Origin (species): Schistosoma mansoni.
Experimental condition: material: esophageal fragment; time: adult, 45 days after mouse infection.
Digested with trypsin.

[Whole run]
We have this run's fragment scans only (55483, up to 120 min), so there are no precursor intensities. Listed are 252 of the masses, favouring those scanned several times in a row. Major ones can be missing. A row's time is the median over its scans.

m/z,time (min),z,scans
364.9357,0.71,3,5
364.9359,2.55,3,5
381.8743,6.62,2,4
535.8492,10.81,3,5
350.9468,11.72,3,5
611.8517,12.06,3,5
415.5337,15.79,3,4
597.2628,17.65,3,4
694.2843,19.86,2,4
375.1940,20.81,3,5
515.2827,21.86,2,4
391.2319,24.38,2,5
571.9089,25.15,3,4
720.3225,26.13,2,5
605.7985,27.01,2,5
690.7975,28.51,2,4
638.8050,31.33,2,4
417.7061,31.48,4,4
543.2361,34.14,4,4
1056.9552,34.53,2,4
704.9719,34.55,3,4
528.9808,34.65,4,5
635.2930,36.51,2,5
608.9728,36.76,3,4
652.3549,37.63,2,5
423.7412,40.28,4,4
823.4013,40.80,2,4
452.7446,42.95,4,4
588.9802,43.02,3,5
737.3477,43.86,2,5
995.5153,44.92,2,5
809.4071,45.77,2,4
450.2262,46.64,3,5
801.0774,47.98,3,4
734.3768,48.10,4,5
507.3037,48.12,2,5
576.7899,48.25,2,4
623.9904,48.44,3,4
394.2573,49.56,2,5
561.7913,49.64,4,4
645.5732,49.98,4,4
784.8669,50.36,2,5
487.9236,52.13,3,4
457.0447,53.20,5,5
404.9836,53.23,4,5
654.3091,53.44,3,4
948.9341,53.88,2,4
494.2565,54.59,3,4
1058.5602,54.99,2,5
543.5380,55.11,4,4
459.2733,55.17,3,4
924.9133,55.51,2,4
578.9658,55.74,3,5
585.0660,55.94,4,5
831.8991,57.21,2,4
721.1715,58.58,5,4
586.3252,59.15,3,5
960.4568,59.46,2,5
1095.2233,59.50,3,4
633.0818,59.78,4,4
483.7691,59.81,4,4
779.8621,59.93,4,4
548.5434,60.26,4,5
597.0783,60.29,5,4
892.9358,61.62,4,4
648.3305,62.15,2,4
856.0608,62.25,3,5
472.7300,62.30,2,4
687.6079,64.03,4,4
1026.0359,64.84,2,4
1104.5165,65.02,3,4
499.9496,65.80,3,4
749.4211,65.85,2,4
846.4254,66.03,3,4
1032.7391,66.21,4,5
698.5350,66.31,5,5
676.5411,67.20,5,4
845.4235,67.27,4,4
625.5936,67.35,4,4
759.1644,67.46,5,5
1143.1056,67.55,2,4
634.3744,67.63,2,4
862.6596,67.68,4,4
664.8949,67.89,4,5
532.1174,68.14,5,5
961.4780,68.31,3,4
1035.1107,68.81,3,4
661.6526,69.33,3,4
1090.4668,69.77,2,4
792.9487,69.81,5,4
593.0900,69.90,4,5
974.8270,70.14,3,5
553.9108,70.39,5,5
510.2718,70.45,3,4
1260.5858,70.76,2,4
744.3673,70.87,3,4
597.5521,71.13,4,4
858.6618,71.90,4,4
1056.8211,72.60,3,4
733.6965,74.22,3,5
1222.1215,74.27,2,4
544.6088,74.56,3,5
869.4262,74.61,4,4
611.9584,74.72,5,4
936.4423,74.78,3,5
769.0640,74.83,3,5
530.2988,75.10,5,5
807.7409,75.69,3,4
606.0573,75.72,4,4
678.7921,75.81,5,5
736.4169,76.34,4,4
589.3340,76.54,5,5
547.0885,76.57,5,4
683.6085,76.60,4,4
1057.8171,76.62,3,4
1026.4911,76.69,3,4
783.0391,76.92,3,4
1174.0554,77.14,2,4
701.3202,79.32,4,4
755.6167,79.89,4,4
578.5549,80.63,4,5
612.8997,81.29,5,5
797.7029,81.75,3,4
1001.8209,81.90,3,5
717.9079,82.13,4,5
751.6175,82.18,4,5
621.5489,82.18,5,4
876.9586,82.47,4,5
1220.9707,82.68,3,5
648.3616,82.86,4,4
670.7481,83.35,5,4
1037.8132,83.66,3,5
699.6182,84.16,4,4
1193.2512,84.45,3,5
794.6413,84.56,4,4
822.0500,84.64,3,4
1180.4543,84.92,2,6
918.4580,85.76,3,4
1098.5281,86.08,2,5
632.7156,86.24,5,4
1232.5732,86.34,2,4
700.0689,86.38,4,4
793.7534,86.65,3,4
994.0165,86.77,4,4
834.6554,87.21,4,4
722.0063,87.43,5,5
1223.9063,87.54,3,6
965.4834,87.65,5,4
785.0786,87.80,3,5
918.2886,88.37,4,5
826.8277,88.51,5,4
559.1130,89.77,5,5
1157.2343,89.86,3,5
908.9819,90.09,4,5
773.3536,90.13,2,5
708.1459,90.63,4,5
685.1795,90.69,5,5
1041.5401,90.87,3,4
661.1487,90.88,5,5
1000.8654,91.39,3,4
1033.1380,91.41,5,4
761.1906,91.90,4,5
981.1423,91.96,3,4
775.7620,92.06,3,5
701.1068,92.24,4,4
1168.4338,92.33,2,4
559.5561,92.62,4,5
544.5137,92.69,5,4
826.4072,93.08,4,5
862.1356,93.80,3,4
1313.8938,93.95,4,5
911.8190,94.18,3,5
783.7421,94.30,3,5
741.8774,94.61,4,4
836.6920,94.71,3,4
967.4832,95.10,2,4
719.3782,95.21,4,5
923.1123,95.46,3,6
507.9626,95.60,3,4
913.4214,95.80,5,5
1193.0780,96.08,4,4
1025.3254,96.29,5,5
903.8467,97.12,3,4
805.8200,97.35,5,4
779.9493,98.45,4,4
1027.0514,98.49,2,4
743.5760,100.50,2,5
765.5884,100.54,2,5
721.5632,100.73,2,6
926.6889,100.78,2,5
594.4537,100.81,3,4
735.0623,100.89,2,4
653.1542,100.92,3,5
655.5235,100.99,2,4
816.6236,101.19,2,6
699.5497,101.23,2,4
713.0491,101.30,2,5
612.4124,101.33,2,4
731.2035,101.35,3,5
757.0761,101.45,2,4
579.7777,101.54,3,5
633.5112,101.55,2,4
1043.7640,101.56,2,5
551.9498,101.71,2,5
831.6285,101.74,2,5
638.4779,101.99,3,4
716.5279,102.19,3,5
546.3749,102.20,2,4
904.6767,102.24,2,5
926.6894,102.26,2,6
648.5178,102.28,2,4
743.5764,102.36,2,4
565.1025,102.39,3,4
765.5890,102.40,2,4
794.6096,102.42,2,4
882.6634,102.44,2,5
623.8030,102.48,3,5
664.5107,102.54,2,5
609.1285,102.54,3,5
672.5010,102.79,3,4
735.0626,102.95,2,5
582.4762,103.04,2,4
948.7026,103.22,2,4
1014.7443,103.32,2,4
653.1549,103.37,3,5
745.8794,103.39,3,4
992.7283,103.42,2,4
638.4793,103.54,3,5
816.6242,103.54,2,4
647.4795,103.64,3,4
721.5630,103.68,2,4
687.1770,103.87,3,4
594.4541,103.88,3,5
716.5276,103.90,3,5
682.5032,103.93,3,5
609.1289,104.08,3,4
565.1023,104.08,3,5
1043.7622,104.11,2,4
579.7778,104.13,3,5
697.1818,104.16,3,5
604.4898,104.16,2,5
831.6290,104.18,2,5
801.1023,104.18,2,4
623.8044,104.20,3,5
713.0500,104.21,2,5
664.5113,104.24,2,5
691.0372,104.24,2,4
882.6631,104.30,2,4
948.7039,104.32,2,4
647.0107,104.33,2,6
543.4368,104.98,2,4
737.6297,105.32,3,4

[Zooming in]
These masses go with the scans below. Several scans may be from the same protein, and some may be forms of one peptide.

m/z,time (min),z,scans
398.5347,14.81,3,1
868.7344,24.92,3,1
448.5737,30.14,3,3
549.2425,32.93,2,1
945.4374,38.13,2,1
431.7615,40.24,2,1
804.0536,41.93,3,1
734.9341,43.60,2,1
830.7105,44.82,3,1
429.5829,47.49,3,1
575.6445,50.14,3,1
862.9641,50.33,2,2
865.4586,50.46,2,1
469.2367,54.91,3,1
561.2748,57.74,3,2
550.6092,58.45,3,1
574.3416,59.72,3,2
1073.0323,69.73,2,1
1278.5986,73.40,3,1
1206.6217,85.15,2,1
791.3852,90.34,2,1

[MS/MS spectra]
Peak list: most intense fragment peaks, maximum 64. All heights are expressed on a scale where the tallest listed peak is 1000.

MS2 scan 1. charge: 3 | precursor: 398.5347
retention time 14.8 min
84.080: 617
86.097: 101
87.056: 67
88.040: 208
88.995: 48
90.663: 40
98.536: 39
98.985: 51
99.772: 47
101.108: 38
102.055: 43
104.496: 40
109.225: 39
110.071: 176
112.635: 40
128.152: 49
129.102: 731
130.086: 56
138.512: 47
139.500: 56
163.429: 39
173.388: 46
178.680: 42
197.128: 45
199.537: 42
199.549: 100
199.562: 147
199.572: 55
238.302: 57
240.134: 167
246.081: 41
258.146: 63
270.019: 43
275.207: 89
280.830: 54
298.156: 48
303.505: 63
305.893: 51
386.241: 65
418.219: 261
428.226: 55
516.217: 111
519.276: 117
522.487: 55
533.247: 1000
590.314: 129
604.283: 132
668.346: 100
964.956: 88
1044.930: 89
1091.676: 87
Annotation: immonium K-NH3 (84.080); immonium N (87.056); immonium D (88.040); immonium K (101.108); immonium E (102.055); y1-H2O (129.102); y1-NH3 (130.086); y2 (275.207); y3-H2O (386.241); b3 (418.219); b4-NH3 (516.217); y4 (519.276); b4 (533.247); y5 (590.314); b5 (604.283)
Candidate: RFNDAADEKK 99%
Protein: ATP synthase subunit alpha (G4VLJ0)

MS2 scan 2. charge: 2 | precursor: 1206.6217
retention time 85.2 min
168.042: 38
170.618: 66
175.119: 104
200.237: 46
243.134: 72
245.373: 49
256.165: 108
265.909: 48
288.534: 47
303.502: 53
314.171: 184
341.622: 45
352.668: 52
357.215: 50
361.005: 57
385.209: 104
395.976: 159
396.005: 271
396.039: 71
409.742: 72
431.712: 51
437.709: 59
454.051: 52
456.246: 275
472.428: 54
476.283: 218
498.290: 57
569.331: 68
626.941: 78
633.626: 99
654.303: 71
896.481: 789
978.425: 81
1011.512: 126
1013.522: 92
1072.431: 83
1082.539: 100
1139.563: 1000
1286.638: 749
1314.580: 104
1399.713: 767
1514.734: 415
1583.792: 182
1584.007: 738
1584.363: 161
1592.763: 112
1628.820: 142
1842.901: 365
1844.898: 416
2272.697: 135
Annotation: y1 (175.119); internal LE (243.134); b3 (256.165); internal ALE (314.171); a4 (357.215); b4 (385.209); b5 (456.246); y4 (476.283); b6 (569.331); y8 (896.481); y9 (1011.512); b10 (1013.522); y10 (1082.539); y11 (1139.563); y12 (1286.638); y13 (1399.713); y14 (1514.734)
Candidate: AALEALTDLDLFGADGSYLSTIR 99%
Protein: Phosphorylase b kinase regulatory subunit (A0A3Q0KPK2)

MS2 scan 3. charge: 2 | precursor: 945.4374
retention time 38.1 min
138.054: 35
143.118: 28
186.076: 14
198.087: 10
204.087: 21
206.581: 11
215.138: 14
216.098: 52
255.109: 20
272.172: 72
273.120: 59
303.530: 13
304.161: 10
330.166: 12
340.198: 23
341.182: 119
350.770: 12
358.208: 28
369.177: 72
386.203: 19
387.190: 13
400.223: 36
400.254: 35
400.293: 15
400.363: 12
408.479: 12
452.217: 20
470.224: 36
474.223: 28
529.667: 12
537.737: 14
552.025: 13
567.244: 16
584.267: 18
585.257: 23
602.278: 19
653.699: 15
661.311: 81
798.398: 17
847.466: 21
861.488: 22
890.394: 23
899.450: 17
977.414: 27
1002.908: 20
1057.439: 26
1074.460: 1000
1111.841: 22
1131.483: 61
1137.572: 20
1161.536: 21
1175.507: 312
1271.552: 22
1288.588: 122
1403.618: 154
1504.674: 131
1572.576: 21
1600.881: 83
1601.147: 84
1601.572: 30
Annotation: b2-H2O (198.087); internal IT (215.138); b2 (216.098); b3-H2O (255.109); y2 (272.172); b3 (273.120); internal ITD (330.166); a4 (358.208); b4-NH3 (369.177); b4 (386.203); internal GITD (387.190); b5-NH3 (470.224); y9(2+) (537.737); b6-H2O (584.267); b6-NH3 (585.257); b6 (602.278); y5 (661.311); b8-H2O (798.398); y8 (977.414); y9-NH3 (1057.439); y9 (1074.460); y10 (1175.507); y11 (1288.588); y12 (1403.618); y13 (1504.674)
Candidate: QSGITDLTPSNDC[+57.0215]QTPR 99%
Protein: Phosphorylase b kinase regulatory subunit (A0A3Q0KPK2)

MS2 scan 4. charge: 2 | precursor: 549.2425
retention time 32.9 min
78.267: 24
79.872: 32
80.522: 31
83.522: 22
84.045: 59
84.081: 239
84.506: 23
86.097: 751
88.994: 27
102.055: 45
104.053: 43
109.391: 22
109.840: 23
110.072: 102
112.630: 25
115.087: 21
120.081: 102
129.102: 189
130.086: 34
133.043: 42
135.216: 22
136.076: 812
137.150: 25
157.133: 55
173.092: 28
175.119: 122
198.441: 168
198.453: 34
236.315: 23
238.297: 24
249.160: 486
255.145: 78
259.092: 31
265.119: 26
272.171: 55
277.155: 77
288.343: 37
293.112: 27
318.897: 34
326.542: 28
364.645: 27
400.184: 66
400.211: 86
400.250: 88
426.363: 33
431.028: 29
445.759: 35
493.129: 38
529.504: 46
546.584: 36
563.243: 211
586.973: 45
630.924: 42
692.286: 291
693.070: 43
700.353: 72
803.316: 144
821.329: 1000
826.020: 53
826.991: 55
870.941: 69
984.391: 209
Annotation: immonium E-H2O (84.045); immonium L/I (86.097); immonium E (102.055); immonium M (104.053); immonium C(cam) (133.043); immonium Y (136.076); y1 (175.119); a2 (249.160); y2-NH3 (255.145); internal EE (259.092); internal YE-CO (265.119); y2 (272.171); b2 (277.155); internal YE (293.112); y4 (563.243); y5 (692.286); y6-H2O (803.316); y6 (821.329); y7 (984.391)
Candidate: LYEEMC[+57.0215]PR 99%
Protein: Cytochrome c oxidase assembly factor 6 homolog (A0A3Q0KLZ7)

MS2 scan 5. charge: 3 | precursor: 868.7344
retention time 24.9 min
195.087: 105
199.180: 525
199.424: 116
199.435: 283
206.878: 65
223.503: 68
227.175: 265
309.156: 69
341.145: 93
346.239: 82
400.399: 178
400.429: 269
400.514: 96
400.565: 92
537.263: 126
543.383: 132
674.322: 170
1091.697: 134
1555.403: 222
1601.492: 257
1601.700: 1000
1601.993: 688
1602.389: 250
Annotation: a2 (199.180); b2 (227.175); internal NPE (341.145); y5 (537.263); y6 (674.322)
Candidate: IINPESNTSSTETYQHQHSSTSR 60%
Protein: Phosphorylase b kinase regulatory subunit (A0A3Q0KPK2), if the peptide is right

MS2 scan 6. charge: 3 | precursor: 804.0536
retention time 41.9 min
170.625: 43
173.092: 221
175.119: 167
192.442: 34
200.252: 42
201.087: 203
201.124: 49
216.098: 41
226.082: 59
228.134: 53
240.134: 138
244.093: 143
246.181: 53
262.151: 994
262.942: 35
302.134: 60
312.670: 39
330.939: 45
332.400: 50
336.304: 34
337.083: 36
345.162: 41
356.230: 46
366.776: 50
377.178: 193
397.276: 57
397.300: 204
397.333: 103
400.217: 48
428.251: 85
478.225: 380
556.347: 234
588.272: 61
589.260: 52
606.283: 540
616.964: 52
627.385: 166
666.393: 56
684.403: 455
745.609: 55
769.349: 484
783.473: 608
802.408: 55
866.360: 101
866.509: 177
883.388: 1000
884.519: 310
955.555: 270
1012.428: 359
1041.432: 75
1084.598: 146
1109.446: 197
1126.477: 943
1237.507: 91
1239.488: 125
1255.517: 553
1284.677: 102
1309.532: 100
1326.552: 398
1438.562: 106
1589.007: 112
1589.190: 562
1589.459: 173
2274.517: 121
Annotation: internal TA (173.092); y1 (175.119); internal AE (201.087); internal SI (201.124); internal QS (216.098); internal EN-H2O (226.082); internal VAG (228.134); b2-NH3 (240.134); internal EN (244.093); y2 (262.151); internal TAE (302.134); y3 (377.178); internal QSIV (428.251); y4 (478.225); b5 (556.347); y5-H2O (588.272); y5-NH3 (589.260); y5 (606.283); b6 (627.385); b7-H2O (666.393); b7 (684.403); y6 (769.349); b8 (783.473); y7-NH3 (866.360); b9-H2O (866.509); y7 (883.388); b9 (884.519); b10 (955.555); y8 (1012.428); b11 (1084.598); y9-NH3 (1109.446); y9 (1126.477); y10-H2O (1237.507); y10 (1255.517); b13 (1284.677); y11-NH3 (1309.532); y11 (1326.552); y12-NH3 (1438.562)
Candidate: KQSIVAGVTAEAENENYQTDSR 99%
Protein: Phosphorylase b kinase regulatory subunit (A0A3Q0KPK2)

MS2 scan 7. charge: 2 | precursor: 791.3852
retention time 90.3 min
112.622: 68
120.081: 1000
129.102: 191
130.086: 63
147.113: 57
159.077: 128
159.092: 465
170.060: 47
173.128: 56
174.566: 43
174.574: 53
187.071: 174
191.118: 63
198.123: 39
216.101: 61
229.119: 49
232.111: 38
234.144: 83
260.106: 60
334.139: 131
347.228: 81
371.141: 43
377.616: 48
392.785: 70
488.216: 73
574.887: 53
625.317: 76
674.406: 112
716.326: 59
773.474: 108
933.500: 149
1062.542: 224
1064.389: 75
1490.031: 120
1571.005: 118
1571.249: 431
Annotation: immonium F (120.081); y1-H2O (129.102); y1-NH3 (130.086); y1 (147.113); a2 (159.077); immonium W (159.092); b2 (187.071); internal ID (229.119); internal C[+57.0215]V-CO (232.111); y2 (234.144); internal C[+57.0215]V (260.106); b3 (334.139); y3 (347.228); internal C[+57.0215]VID (488.216); y6 (674.406); y7 (773.474); y8 (933.500); y9 (1062.542)
Candidate: DAFWEC[+57.0215]VIDVISK 99%
Protein: Cytochrome c oxidase assembly factor 6 homolog (A0A3Q0KLZ7)

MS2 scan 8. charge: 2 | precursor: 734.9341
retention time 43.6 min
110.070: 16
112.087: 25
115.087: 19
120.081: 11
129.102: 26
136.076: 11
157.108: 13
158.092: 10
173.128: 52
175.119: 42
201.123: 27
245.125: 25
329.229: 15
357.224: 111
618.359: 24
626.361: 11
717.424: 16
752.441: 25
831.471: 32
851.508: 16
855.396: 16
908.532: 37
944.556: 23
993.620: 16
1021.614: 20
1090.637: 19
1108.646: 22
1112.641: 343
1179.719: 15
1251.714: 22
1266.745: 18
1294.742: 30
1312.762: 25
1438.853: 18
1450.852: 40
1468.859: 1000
Annotation: immonium R-NH3 (112.087); y1-H2O (157.108); y1-NH3 (158.092); a2 (173.128); y1 (175.119); b2 (201.123); y2-NH3 (245.125); a3 (329.229); b3 (357.224); y6 (618.359); y12-NH3(2+) (626.361); y7 (717.424); b7 (752.441); y8 (831.471); b8 (851.508); b9 (908.532); y9 (944.556); a10 (993.620); b10 (1021.614); b11-H2O (1090.637); b11 (1108.646); y11 (1112.641); y12-NH3 (1251.714); a13 (1266.745); b13 (1294.742); p (1468.859)
Candidate: SIRPAINVGLSVSR 99%
Protein: ATP synthase subunit alpha (G4VLJ0)

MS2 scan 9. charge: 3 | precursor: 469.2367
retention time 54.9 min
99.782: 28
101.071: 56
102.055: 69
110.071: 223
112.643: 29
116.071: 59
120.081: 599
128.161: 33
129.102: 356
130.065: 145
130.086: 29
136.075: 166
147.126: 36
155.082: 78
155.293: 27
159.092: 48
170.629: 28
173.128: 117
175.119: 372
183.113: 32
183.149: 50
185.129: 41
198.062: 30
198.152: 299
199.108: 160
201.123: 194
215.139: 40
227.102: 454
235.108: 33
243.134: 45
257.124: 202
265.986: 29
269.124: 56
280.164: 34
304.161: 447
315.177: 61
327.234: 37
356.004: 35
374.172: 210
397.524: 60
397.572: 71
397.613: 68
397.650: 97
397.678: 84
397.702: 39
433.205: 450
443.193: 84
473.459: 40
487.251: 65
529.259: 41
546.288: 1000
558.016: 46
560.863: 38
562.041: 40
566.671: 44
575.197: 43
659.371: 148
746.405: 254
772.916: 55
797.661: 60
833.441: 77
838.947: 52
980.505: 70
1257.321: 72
Annotation: a2 (101.071); immonium E (102.055); immonium F (120.081); internal SI-CO (173.128); y1 (175.119); internal SI-H2O (183.113); internal PE-CO (199.108); internal SI (201.123); internal LE-CO (215.139); internal PE (227.102); internal FS (235.108); internal LE (243.134); y2 (304.161); internal PEF (374.172); y3 (433.205); y4-NH3 (529.259); y4 (546.288); y5 (659.371); y6 (746.405); y7 (833.441); y8 (980.505)
Candidate: AGAPEFSSILEER 99%
Protein: ATP synthase subunit alpha (G4VLJ0)

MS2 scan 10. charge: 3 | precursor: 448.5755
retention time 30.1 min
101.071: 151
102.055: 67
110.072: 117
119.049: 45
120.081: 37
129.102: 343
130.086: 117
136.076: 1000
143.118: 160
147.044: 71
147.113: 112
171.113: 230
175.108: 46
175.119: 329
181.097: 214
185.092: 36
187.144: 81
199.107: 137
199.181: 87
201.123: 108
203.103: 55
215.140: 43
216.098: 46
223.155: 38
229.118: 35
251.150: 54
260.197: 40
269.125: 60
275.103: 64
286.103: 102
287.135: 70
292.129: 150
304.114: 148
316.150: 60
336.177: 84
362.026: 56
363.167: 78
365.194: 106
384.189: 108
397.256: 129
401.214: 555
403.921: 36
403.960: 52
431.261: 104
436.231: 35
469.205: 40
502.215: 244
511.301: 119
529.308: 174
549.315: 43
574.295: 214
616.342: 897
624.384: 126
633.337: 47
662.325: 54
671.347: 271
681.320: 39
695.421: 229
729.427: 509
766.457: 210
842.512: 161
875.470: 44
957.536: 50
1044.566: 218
Annotation: immonium E (102.055); a2 (171.113); internal TT-CO (175.108); y1 (175.119); b2-H2O (181.097); internal TT-H2O (185.092); b2 (199.107); internal LS (201.123); internal TT (203.103); internal DL (229.118); internal TSD-H2O (286.103); y2-NH3 (287.135); internal TSD (304.114); internal SDL (316.150); y3-NH3 (384.189); y3 (401.214); b5 (502.215); y4-H2O (511.301); y4 (529.308); y5 (616.342); y6 (729.427); y7 (842.512); y8 (957.536); y9 (1044.566)
Candidate: PTTSDLLSKPER 99%
Protein: Cytochrome c oxidase assembly factor 6 homolog (A0A3Q0KLZ7)
Probable co-eluting peptide: YQASQAALNHLK (3+), giving y1 (147.113); y2 (260.197); b2 (292.129); b3 (363.167); y3 (397.256); y5 (624.384); y6 (695.421); y7 (766.457)

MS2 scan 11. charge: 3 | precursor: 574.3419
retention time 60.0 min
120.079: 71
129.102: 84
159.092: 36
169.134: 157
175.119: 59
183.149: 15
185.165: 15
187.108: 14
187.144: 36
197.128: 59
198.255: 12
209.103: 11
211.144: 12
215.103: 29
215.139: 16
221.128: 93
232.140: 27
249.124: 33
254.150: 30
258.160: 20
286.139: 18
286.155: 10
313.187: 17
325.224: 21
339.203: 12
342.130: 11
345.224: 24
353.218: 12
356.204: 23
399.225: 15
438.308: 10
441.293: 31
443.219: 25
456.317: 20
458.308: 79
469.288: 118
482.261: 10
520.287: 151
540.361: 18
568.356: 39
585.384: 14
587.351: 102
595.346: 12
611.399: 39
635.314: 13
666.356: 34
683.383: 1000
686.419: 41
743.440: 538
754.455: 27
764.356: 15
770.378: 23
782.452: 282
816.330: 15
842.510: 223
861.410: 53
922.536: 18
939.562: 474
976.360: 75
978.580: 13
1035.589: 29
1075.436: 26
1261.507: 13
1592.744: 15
Annotation: internal VP-CO (169.134); y1 (175.119); internal VD-CO (187.108); internal VP (197.128); internal VD (215.103); y2 (232.140); internal PVG (254.150); internal GVE (286.139); internal AGAI (313.187); y3 (345.224); internal VPVG (353.218); b4 (356.204); internal AIVD (399.225); a5 (441.293); y4 (458.308); b5 (469.288); internal PVGVE (482.261); a6 (540.361); b6 (568.356); y5 (587.351); internal PVGVEL (595.346); b7-NH3 (666.356); b7 (683.383); y6 (686.419); y7 (743.440); a8 (754.455); b8 (782.452); y8 (842.510); y9-NH3 (922.536); y9 (939.562); b10 (978.580); b11 (1035.589)
Candidate: RAGAIVDVPVGVELLGR 99%
Protein: ATP synthase subunit alpha (G4VLJ0)
Probable co-eluting peptide: TIKLPSDKVPIQLPEDPFTR (4+), giving b2 (215.139); b4 (456.317); y4 (520.287); y5 (635.314); y6 (764.356); y7 (861.410)

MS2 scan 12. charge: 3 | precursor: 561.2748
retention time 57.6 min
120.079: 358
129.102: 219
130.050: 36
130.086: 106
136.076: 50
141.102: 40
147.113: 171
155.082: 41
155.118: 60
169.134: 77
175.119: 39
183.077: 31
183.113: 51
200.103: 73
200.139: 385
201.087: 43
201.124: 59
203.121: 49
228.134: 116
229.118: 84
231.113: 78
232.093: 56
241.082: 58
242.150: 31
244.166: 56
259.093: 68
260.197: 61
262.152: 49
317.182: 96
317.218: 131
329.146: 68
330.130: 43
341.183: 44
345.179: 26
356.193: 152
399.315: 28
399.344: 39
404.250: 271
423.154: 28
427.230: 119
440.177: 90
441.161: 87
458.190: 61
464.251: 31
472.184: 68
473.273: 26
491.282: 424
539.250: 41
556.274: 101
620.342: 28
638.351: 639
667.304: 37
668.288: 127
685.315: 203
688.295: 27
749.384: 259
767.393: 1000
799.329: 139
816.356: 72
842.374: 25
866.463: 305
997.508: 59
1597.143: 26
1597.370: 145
Annotation: immonium F (120.079); y1-H2O (129.102); y1-NH3 (130.086); y1 (147.113); internal AE-H2O (183.077); internal QA (200.103); a2 (200.139); internal AE (201.087); internal VE-CO (201.124); b2 (228.134); internal VE (229.118); internal SSG (232.093); internal EE-H2O (241.082); internal IQ (242.150); internal EE (259.093); y2 (260.197); y3 (317.218); internal QAE (329.146); internal AEE (330.130); internal SSGL (345.179); b3 (356.193); y4 (404.250); b4 (427.230); internal QAEE (458.190); y5-H2O (473.273); y5 (491.282); b5-NH3 (539.250); b5 (556.274); y6-H2O (620.342); y6 (638.351); b6-H2O (667.304); b6-NH3 (668.288); b6 (685.315); y7-H2O (749.384); y7 (767.393); b7-NH3 (799.329); b7 (816.356); y8 (866.463); y9 (997.508)
Candidate: NIQAEEMVEFSSGLK 99%
Protein: ATP synthase subunit alpha (G4VLJ0)

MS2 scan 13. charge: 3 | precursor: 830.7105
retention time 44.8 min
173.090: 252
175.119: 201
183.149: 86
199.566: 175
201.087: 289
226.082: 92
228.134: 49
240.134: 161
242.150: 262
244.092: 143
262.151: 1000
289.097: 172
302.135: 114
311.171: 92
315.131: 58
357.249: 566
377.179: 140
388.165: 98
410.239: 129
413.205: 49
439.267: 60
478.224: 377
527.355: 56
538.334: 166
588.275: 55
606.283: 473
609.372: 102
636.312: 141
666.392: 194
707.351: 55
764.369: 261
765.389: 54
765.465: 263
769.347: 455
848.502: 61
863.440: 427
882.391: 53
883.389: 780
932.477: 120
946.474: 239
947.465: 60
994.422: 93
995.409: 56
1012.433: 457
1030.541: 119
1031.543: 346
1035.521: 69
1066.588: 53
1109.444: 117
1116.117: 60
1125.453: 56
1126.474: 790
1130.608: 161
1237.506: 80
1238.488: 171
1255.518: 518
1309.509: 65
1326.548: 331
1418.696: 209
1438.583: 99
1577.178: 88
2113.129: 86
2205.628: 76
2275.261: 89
Against scan 6, the neutral mass is about 79.97 Da heavier. The peaks in common include that scan's y4, y5, y6, y7, y8, y9, y10 and y11. Shifted by that mass: scan 6's b5 to 636.312, b6 to 707.351, b7 to 764.369, b8 to 863.440, b10 to 1035.521.
Annotation: internal TA (173.090); y1 (175.119); internal AE (201.087); internal EN-H2O (226.082); internal VAG (228.134); b2-NH3 (240.134); internal EN (244.092); y2 (262.151); internal TAE (302.135); internal AEN (315.131); y3 (377.179); b4-H3PO4 (439.267); y4 (478.224); b5-H3PO4 (538.334); y5-H2O (588.275); y5 (606.283); b6-H3PO4 (609.372); b5 (636.312); b7-H3PO4 (666.392); b6 (707.351); b7 (764.369); b8-H3PO4 (765.465); y6 (769.347); b8 (863.440); y7 (883.389); b9-H2O (946.474); b9-NH3 (947.465); y8-H2O (994.422); y8-NH3 (995.409); y8 (1012.433); b10 (1035.521); b11-H3PO4 (1066.588); y9-NH3 (1109.444); y9 (1126.474); y10-H2O (1237.506); y10-NH3 (1238.488); y10 (1255.518); y11 (1326.548); y12-NH3 (1438.583)
Candidate: KQS[+79.9663]IVAGVTAEAENENYQTDSR 98%
Protein: Phosphorylase b kinase regulatory subunit (A0A3Q0KPK2)

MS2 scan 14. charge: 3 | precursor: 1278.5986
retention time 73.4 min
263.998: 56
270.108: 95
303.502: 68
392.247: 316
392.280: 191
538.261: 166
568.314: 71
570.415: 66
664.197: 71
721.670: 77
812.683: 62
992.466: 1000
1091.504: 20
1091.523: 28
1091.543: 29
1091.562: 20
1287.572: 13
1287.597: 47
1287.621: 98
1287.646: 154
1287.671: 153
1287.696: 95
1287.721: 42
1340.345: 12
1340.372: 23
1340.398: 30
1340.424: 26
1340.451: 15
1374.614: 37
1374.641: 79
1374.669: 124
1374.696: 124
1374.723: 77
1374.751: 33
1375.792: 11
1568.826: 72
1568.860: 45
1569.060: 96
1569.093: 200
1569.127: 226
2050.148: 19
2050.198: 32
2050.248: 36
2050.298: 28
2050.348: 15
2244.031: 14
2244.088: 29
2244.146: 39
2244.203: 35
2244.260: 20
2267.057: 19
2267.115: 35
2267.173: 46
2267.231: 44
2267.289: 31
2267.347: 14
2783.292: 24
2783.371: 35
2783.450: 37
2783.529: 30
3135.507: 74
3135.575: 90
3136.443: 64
Annotation: internal PGD (270.108); y4 (538.261); y8 (992.466); y9 (1091.543); y11 (1287.646); y12 (1374.696)
Candidate: ADSLTGDENHFTVSPGDSMLTGGGISPVVPELDSFER 60%
Protein: Phosphorylase b kinase regulatory subunit (A0A3Q0KPK2), if the peptide is right

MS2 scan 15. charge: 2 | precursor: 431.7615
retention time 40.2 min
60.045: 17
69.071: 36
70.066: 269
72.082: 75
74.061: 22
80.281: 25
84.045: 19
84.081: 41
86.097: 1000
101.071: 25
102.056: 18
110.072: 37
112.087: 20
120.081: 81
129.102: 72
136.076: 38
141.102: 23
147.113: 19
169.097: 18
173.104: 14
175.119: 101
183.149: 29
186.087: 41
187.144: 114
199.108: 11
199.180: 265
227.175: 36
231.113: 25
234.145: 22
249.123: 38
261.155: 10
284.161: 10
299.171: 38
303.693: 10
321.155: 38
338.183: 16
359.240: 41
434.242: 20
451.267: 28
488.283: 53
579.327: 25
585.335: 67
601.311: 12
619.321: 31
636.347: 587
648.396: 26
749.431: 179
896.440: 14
Annotation: immonium Q-NH3 (84.045); immonium L/I (86.097); immonium Q (101.071); immonium R-NH3 (112.087); immonium Y (136.076); y1 (175.119); internal GQ (186.087); a2 (199.180); b2 (227.175); internal LGQ (299.171); y2-NH3 (321.155); y2 (338.183); y3-NH3 (434.242); y3 (451.267); y4 (579.327); y5-NH3 (619.321); y5 (636.347); y6 (749.431)
Candidate: ILGQLYR 99%
Protein: Phosphorylase b kinase regulatory subunit (A0A3Q0KPK2)

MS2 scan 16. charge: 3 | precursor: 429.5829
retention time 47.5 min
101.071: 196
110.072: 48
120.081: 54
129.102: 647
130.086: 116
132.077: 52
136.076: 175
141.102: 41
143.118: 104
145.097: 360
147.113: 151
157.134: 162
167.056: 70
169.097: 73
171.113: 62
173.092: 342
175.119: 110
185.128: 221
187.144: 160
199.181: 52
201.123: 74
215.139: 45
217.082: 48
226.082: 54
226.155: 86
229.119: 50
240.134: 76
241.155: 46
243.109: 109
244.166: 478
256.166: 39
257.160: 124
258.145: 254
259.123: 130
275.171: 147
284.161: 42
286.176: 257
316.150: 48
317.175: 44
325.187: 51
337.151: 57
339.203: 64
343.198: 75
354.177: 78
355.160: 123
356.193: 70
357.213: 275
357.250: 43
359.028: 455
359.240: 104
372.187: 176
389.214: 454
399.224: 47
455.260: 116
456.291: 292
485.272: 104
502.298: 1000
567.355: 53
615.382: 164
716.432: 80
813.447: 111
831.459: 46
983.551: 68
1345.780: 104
Annotation: immonium Q (101.071); y1-H2O (129.102); y1-NH3 (130.086); internal AV-CO (143.118); a2 (145.097); y1 (147.113); internal AI-CO (157.134); internal AV (171.113); b2 (173.092); internal AI (185.128); internal TI-CO (187.144); internal TI (215.139); internal DT (217.082); internal NQ (243.109); internal AIA (256.166); y2-H2O (257.160); y2-NH3 (258.145); y2 (275.171); b3 (286.176); internal VDT (316.150); b4-H2O (339.203); internal INQ (356.193); b4 (357.213); y3-NH3 (372.187); y3 (389.214); internal IAVD (399.224); y4-NH3 (485.272); y4 (502.298); y5 (615.382); y6 (716.432); y7-H2O (813.447); y7 (831.459); y9-H2O (983.551)
Candidate: TAIAVDTIINQK 99%
Protein: ATP synthase subunit alpha (G4VLJ0)

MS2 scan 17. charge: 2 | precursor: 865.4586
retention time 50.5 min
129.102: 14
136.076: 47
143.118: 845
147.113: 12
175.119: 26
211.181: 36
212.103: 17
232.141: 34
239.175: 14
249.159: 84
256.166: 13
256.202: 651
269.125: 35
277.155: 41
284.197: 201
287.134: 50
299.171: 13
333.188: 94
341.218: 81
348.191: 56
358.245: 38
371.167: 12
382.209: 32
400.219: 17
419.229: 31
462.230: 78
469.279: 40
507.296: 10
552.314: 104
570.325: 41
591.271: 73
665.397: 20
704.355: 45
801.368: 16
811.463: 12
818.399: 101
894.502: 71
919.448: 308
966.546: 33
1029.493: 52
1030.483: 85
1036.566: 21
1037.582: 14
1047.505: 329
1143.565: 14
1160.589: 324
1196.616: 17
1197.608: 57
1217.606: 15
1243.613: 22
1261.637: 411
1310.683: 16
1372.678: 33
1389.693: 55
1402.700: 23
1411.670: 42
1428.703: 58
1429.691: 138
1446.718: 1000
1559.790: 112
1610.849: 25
Annotation: a1 (143.118); y1 (175.119); y2 (232.141); a2 (256.202); internal GQT-H2O (269.125); b2 (284.197); internal GQT (287.134); internal LGQ (299.171); y3 (333.188); b3 (341.218); internal LGQT (400.219); y4 (462.230); b4 (469.279); b5-H2O (552.314); b5 (570.325); y5 (591.271); b6-H2O (665.397); y6 (704.355); y7-NH3 (801.368); b7 (811.463); y7 (818.399); b8-H2O (894.502); y8 (919.448); y9-H2O (1029.493); y9-NH3 (1030.483); y9 (1047.505); y10-NH3 (1143.565); y10 (1160.589); y11 (1261.637); y12-NH3 (1372.678); y12 (1389.693); y13-H2O (1428.703); y13-NH3 (1429.691); y13 (1446.718); y14 (1559.790)
Candidate: [+57.0215]-ILGQTLQTNLEETGR 75%
Protein: ATP synthase subunit alpha (G4VLJ0), if the peptide is right

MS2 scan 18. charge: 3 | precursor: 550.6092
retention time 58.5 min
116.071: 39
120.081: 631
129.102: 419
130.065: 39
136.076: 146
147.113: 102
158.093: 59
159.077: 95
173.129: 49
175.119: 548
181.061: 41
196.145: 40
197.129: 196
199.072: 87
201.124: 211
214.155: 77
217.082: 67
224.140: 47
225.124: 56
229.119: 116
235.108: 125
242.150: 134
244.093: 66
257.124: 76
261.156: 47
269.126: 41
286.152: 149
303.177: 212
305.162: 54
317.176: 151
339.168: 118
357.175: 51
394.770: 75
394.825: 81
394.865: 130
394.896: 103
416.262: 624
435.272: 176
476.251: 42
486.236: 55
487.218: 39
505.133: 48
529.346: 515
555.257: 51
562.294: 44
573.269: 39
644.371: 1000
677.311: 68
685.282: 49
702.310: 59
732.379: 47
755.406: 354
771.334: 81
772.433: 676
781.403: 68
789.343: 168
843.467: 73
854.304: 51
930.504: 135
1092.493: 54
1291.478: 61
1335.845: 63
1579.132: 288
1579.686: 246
Annotation: immonium F (120.081); y1-NH3 (158.093); internal SA (159.077); y1 (175.119); internal SE-H2O (199.072); internal ID-CO (201.124); a2 (214.155); internal SE (217.082); b2-H2O (224.140); b2-NH3 (225.124); internal ID (229.119); internal FS (235.108); b2 (242.150); internal QD (244.093); y2-NH3 (286.152); y2 (303.177); b3-H2O (339.168); b3 (357.175); y3 (416.262); b4-H2O (486.236); b4-NH3 (487.218); y4 (529.346); b5-H2O (573.269); y5 (644.371); b6-H2O (702.310); y6-NH3 (755.406); y6 (772.433); b7-H2O (789.343); y7 (843.467); y8 (930.504)
Candidate: QIDFSESAQDILQR 99%
Protein: Phosphorylase b kinase regulatory subunit (A0A3Q0KPK2)

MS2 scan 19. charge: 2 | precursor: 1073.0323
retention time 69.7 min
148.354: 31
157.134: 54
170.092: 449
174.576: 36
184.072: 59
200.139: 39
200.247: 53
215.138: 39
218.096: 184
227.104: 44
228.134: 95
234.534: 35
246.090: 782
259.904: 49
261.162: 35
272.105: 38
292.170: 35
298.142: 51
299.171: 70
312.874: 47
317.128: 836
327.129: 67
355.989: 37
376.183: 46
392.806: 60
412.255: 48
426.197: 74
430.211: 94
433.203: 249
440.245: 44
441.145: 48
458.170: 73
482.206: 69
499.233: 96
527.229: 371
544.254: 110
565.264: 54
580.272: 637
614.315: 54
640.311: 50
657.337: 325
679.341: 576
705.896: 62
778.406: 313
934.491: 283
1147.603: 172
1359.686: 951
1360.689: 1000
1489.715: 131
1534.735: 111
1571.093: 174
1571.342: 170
Annotation: internal LN-CO (200.139); a2 (218.096); internal EP (227.104); internal LN (228.134); b2 (246.090); internal ALN (299.171); b3 (317.128); internal PDN (327.129); y3 (376.183); internal ALNL (412.255); internal PDNV (426.197); b4 (430.211); y4 (433.203); b5-NH3 (527.229); b5 (544.254); y5 (580.272); b6-NH3 (640.311); b6 (657.337); y6 (679.341); y7 (778.406); y9 (934.491); y11 (1147.603); y13 (1359.686); y13 iso1 (1360.689)
Candidate: [+57.0215]-GMALNLEPDNVGVVVFGNDK 65%; else GM[+57.0215]ALNLEPDNVGVVVFGNDK 5%
Positional isomers that this scan does not fully resolve.
Protein: ATP synthase subunit alpha (G4VLJ0), if the peptide is right

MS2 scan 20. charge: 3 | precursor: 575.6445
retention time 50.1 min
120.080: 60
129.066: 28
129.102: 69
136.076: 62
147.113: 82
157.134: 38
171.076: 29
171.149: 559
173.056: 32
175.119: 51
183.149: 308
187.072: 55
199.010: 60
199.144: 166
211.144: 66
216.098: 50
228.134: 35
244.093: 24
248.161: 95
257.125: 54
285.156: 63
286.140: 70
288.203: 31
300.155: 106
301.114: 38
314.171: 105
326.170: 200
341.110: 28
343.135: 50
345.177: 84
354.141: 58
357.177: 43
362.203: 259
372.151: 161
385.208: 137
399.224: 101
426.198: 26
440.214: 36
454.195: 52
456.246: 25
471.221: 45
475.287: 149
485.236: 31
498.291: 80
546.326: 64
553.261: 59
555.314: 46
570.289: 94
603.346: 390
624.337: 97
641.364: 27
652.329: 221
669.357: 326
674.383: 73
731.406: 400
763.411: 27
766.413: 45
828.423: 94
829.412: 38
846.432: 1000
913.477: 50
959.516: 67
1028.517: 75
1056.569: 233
Annotation: internal GA (129.066); y1-H2O (129.102); y1 (147.113); a2 (171.149); internal DG (173.056); internal PI-CO (183.149); internal DA (187.072); b2 (199.144); internal PI (211.144); internal NT (216.098); internal IN (228.134); internal DGA (244.093); y2 (248.161); internal GAGA (257.125); internal LGN (285.156); internal VDA (286.140); internal DAL (300.155); internal DGAG (301.114); b3 (314.171); internal PID (326.170); y3-NH3 (345.177); internal DALG (357.177); y3 (362.203); b4 (385.208); internal VDAL (399.224); internal NPID (440.214); y4 (475.287); b5 (498.291); y5 (546.326); b6 (555.314); y6 (603.346); a7 (641.364); b7-NH3 (652.329); b7 (669.357); y7 (674.383); y8 (731.406); b8 (766.413); y9-H2O (828.423); y9-NH3 (829.412); y9 (846.432); y10 (959.516); y11 (1056.569)
Candidate: VVDALGNPIDGAGAINTK 99%
Protein: ATP synthase subunit alpha (G4VLJ0)

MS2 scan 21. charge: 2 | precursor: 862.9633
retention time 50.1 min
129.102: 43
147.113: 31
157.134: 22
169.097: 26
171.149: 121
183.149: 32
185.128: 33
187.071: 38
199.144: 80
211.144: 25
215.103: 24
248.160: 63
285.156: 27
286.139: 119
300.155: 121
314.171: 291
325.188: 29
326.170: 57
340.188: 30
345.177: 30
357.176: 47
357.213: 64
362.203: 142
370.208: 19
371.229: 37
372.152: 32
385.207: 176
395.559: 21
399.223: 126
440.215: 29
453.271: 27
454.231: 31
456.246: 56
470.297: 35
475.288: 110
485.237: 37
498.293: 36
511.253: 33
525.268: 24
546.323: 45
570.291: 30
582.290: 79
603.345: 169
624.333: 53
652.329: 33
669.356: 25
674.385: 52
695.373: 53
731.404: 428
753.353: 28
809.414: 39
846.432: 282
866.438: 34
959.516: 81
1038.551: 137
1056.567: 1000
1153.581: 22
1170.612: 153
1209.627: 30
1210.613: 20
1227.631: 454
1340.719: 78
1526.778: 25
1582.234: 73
Same neutral mass as scan 20, at another charge and at about the same time. The peaks in common include scan 20's y4, y5, y6, y7, y8, y9, y10 and y11.
Annotation: y1-H2O (129.102); y1 (147.113); internal AL-CO (157.134); a2 (171.149); internal PI-CO (183.149); internal AL (185.128); internal DA (187.071); b2 (199.144); internal PI (211.144); internal VD (215.103); y2 (248.160); internal LGN (285.156); internal VDA (286.139); internal DAL (300.155); b3 (314.171); internal NPI (325.188); internal PID (326.170); y3-NH3 (345.177); internal DALG (357.176); a4 (357.213); y3 (362.203); b4 (385.207); internal VDAL (399.223); internal NPID (440.215); internal PIDGA (454.231); a5 (470.297); y4 (475.288); b5 (498.293); internal PIDGAG (511.253); y5 (546.323); y6 (603.345); b7-NH3 (652.329); b7 (669.356); y7 (674.385); y8 (731.404); y9 (846.432); y10 (959.516); y11-H2O (1038.551); y11 (1056.567); y12-NH3 (1153.581); y12 (1170.612); y13-H2O (1209.627); y13-NH3 (1210.613); y13 (1227.631); y14 (1340.719); y16 (1526.778)
Candidate: VVDALGNPIDGAGAINTK 99%
Protein: ATP synthase subunit alpha (G4VLJ0)

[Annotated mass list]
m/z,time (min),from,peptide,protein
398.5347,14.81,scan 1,RFNDAADEKK,ATP synthase subunit alpha (G4VLJ0)
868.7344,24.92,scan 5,IINPESNTSSTETYQHQHSSTSR (uncertain),"Phosphorylase b kinase regulatory subunit (A0A3Q0KPK2), if the peptide is right"
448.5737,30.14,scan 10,PTTSDLLSKPER,Cytochrome c oxidase assembly factor 6 homolog (A0A3Q0KLZ7)
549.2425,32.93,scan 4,LYEEMC[+57.0215]PR,Cytochrome c oxidase assembly factor 6 homolog (A0A3Q0KLZ7)
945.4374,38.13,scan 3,QSGITDLTPSNDC[+57.0215]QTPR,Phosphorylase b kinase regulatory subunit (A0A3Q0KPK2)
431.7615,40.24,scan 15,ILGQLYR,Phosphorylase b kinase regulatory subunit (A0A3Q0KPK2)
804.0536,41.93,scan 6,KQSIVAGVTAEAENENYQTDSR,Phosphorylase b kinase regulatory subunit (A0A3Q0KPK2)
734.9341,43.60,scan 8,SIRPAINVGLSVSR,ATP synthase subunit alpha (G4VLJ0)
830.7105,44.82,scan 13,KQS[+79.9663]IVAGVTAEAENENYQTDSR,Phosphorylase b kinase regulatory subunit (A0A3Q0KPK2)
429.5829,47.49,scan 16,TAIAVDTIINQK,ATP synthase subunit alpha (G4VLJ0)
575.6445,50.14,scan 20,VVDALGNPIDGAGAINTK,ATP synthase subunit alpha (G4VLJ0)
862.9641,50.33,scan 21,VVDALGNPIDGAGAINTK,ATP synthase subunit alpha (G4VLJ0)
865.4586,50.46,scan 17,[+57.0215]-ILGQTLQTNLEETGR (uncertain),"ATP synthase subunit alpha (G4VLJ0), if the peptide is right"
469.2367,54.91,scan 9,AGAPEFSSILEER,ATP synthase subunit alpha (G4VLJ0)
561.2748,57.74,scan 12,NIQAEEMVEFSSGLK,ATP synthase subunit alpha (G4VLJ0)
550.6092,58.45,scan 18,QIDFSESAQDILQR,Phosphorylase b kinase regulatory subunit (A0A3Q0KPK2)
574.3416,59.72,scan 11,RAGAIVDVPVGVELLGR,ATP synthase subunit alpha (G4VLJ0)
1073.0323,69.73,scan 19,[+57.0215]-GMALNLEPDNVGVVVFGNDK (uncertain),"ATP synthase subunit alpha (G4VLJ0), if the peptide is right"
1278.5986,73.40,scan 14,ADSLTGDENHFTVSPGDSMLTGGGISPVVPELDSFER (uncertain),"Phosphorylase b kinase regulatory subunit (A0A3Q0KPK2), if the peptide is right"
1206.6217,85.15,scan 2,AALEALTDLDLFGADGSYLSTIR,Phosphorylase b kinase regulatory subunit (A0A3Q0KPK2)
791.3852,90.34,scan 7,DAFWEC[+57.0215]VIDVISK,Cytochrome c oxidase assembly factor 6 homolog (A0A3Q0KLZ7)

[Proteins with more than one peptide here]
- Scans 1, 8, 9, 11, 12, 16, 20 and 21: 7 peptides of ATP synthase subunit alpha (G4VLJ0). These scans cover residues 38-50, 81-95, 125-159, 211-232 and 395-408 of its 547 residues. Scans 17 and 19 may belong here too.
- Scans 2, 3, 6, 13, 15 and 18: 5 peptides of Phosphorylase b kinase regulatory subunit (A0A3Q0KPK2). These scans cover residues 202-224, 502-508, 639-652, 1149-1170 and 1305-1321 of its 1380 residues. Scans 5 and 14 may belong here too.
- Scans 4, 7 and 10: 3 peptides of Cytochrome c oxidase assembly factor 6 homolog (A0A3Q0KLZ7). These scans cover residues 2-13, 21-33 and 52-59 of its 91 residues.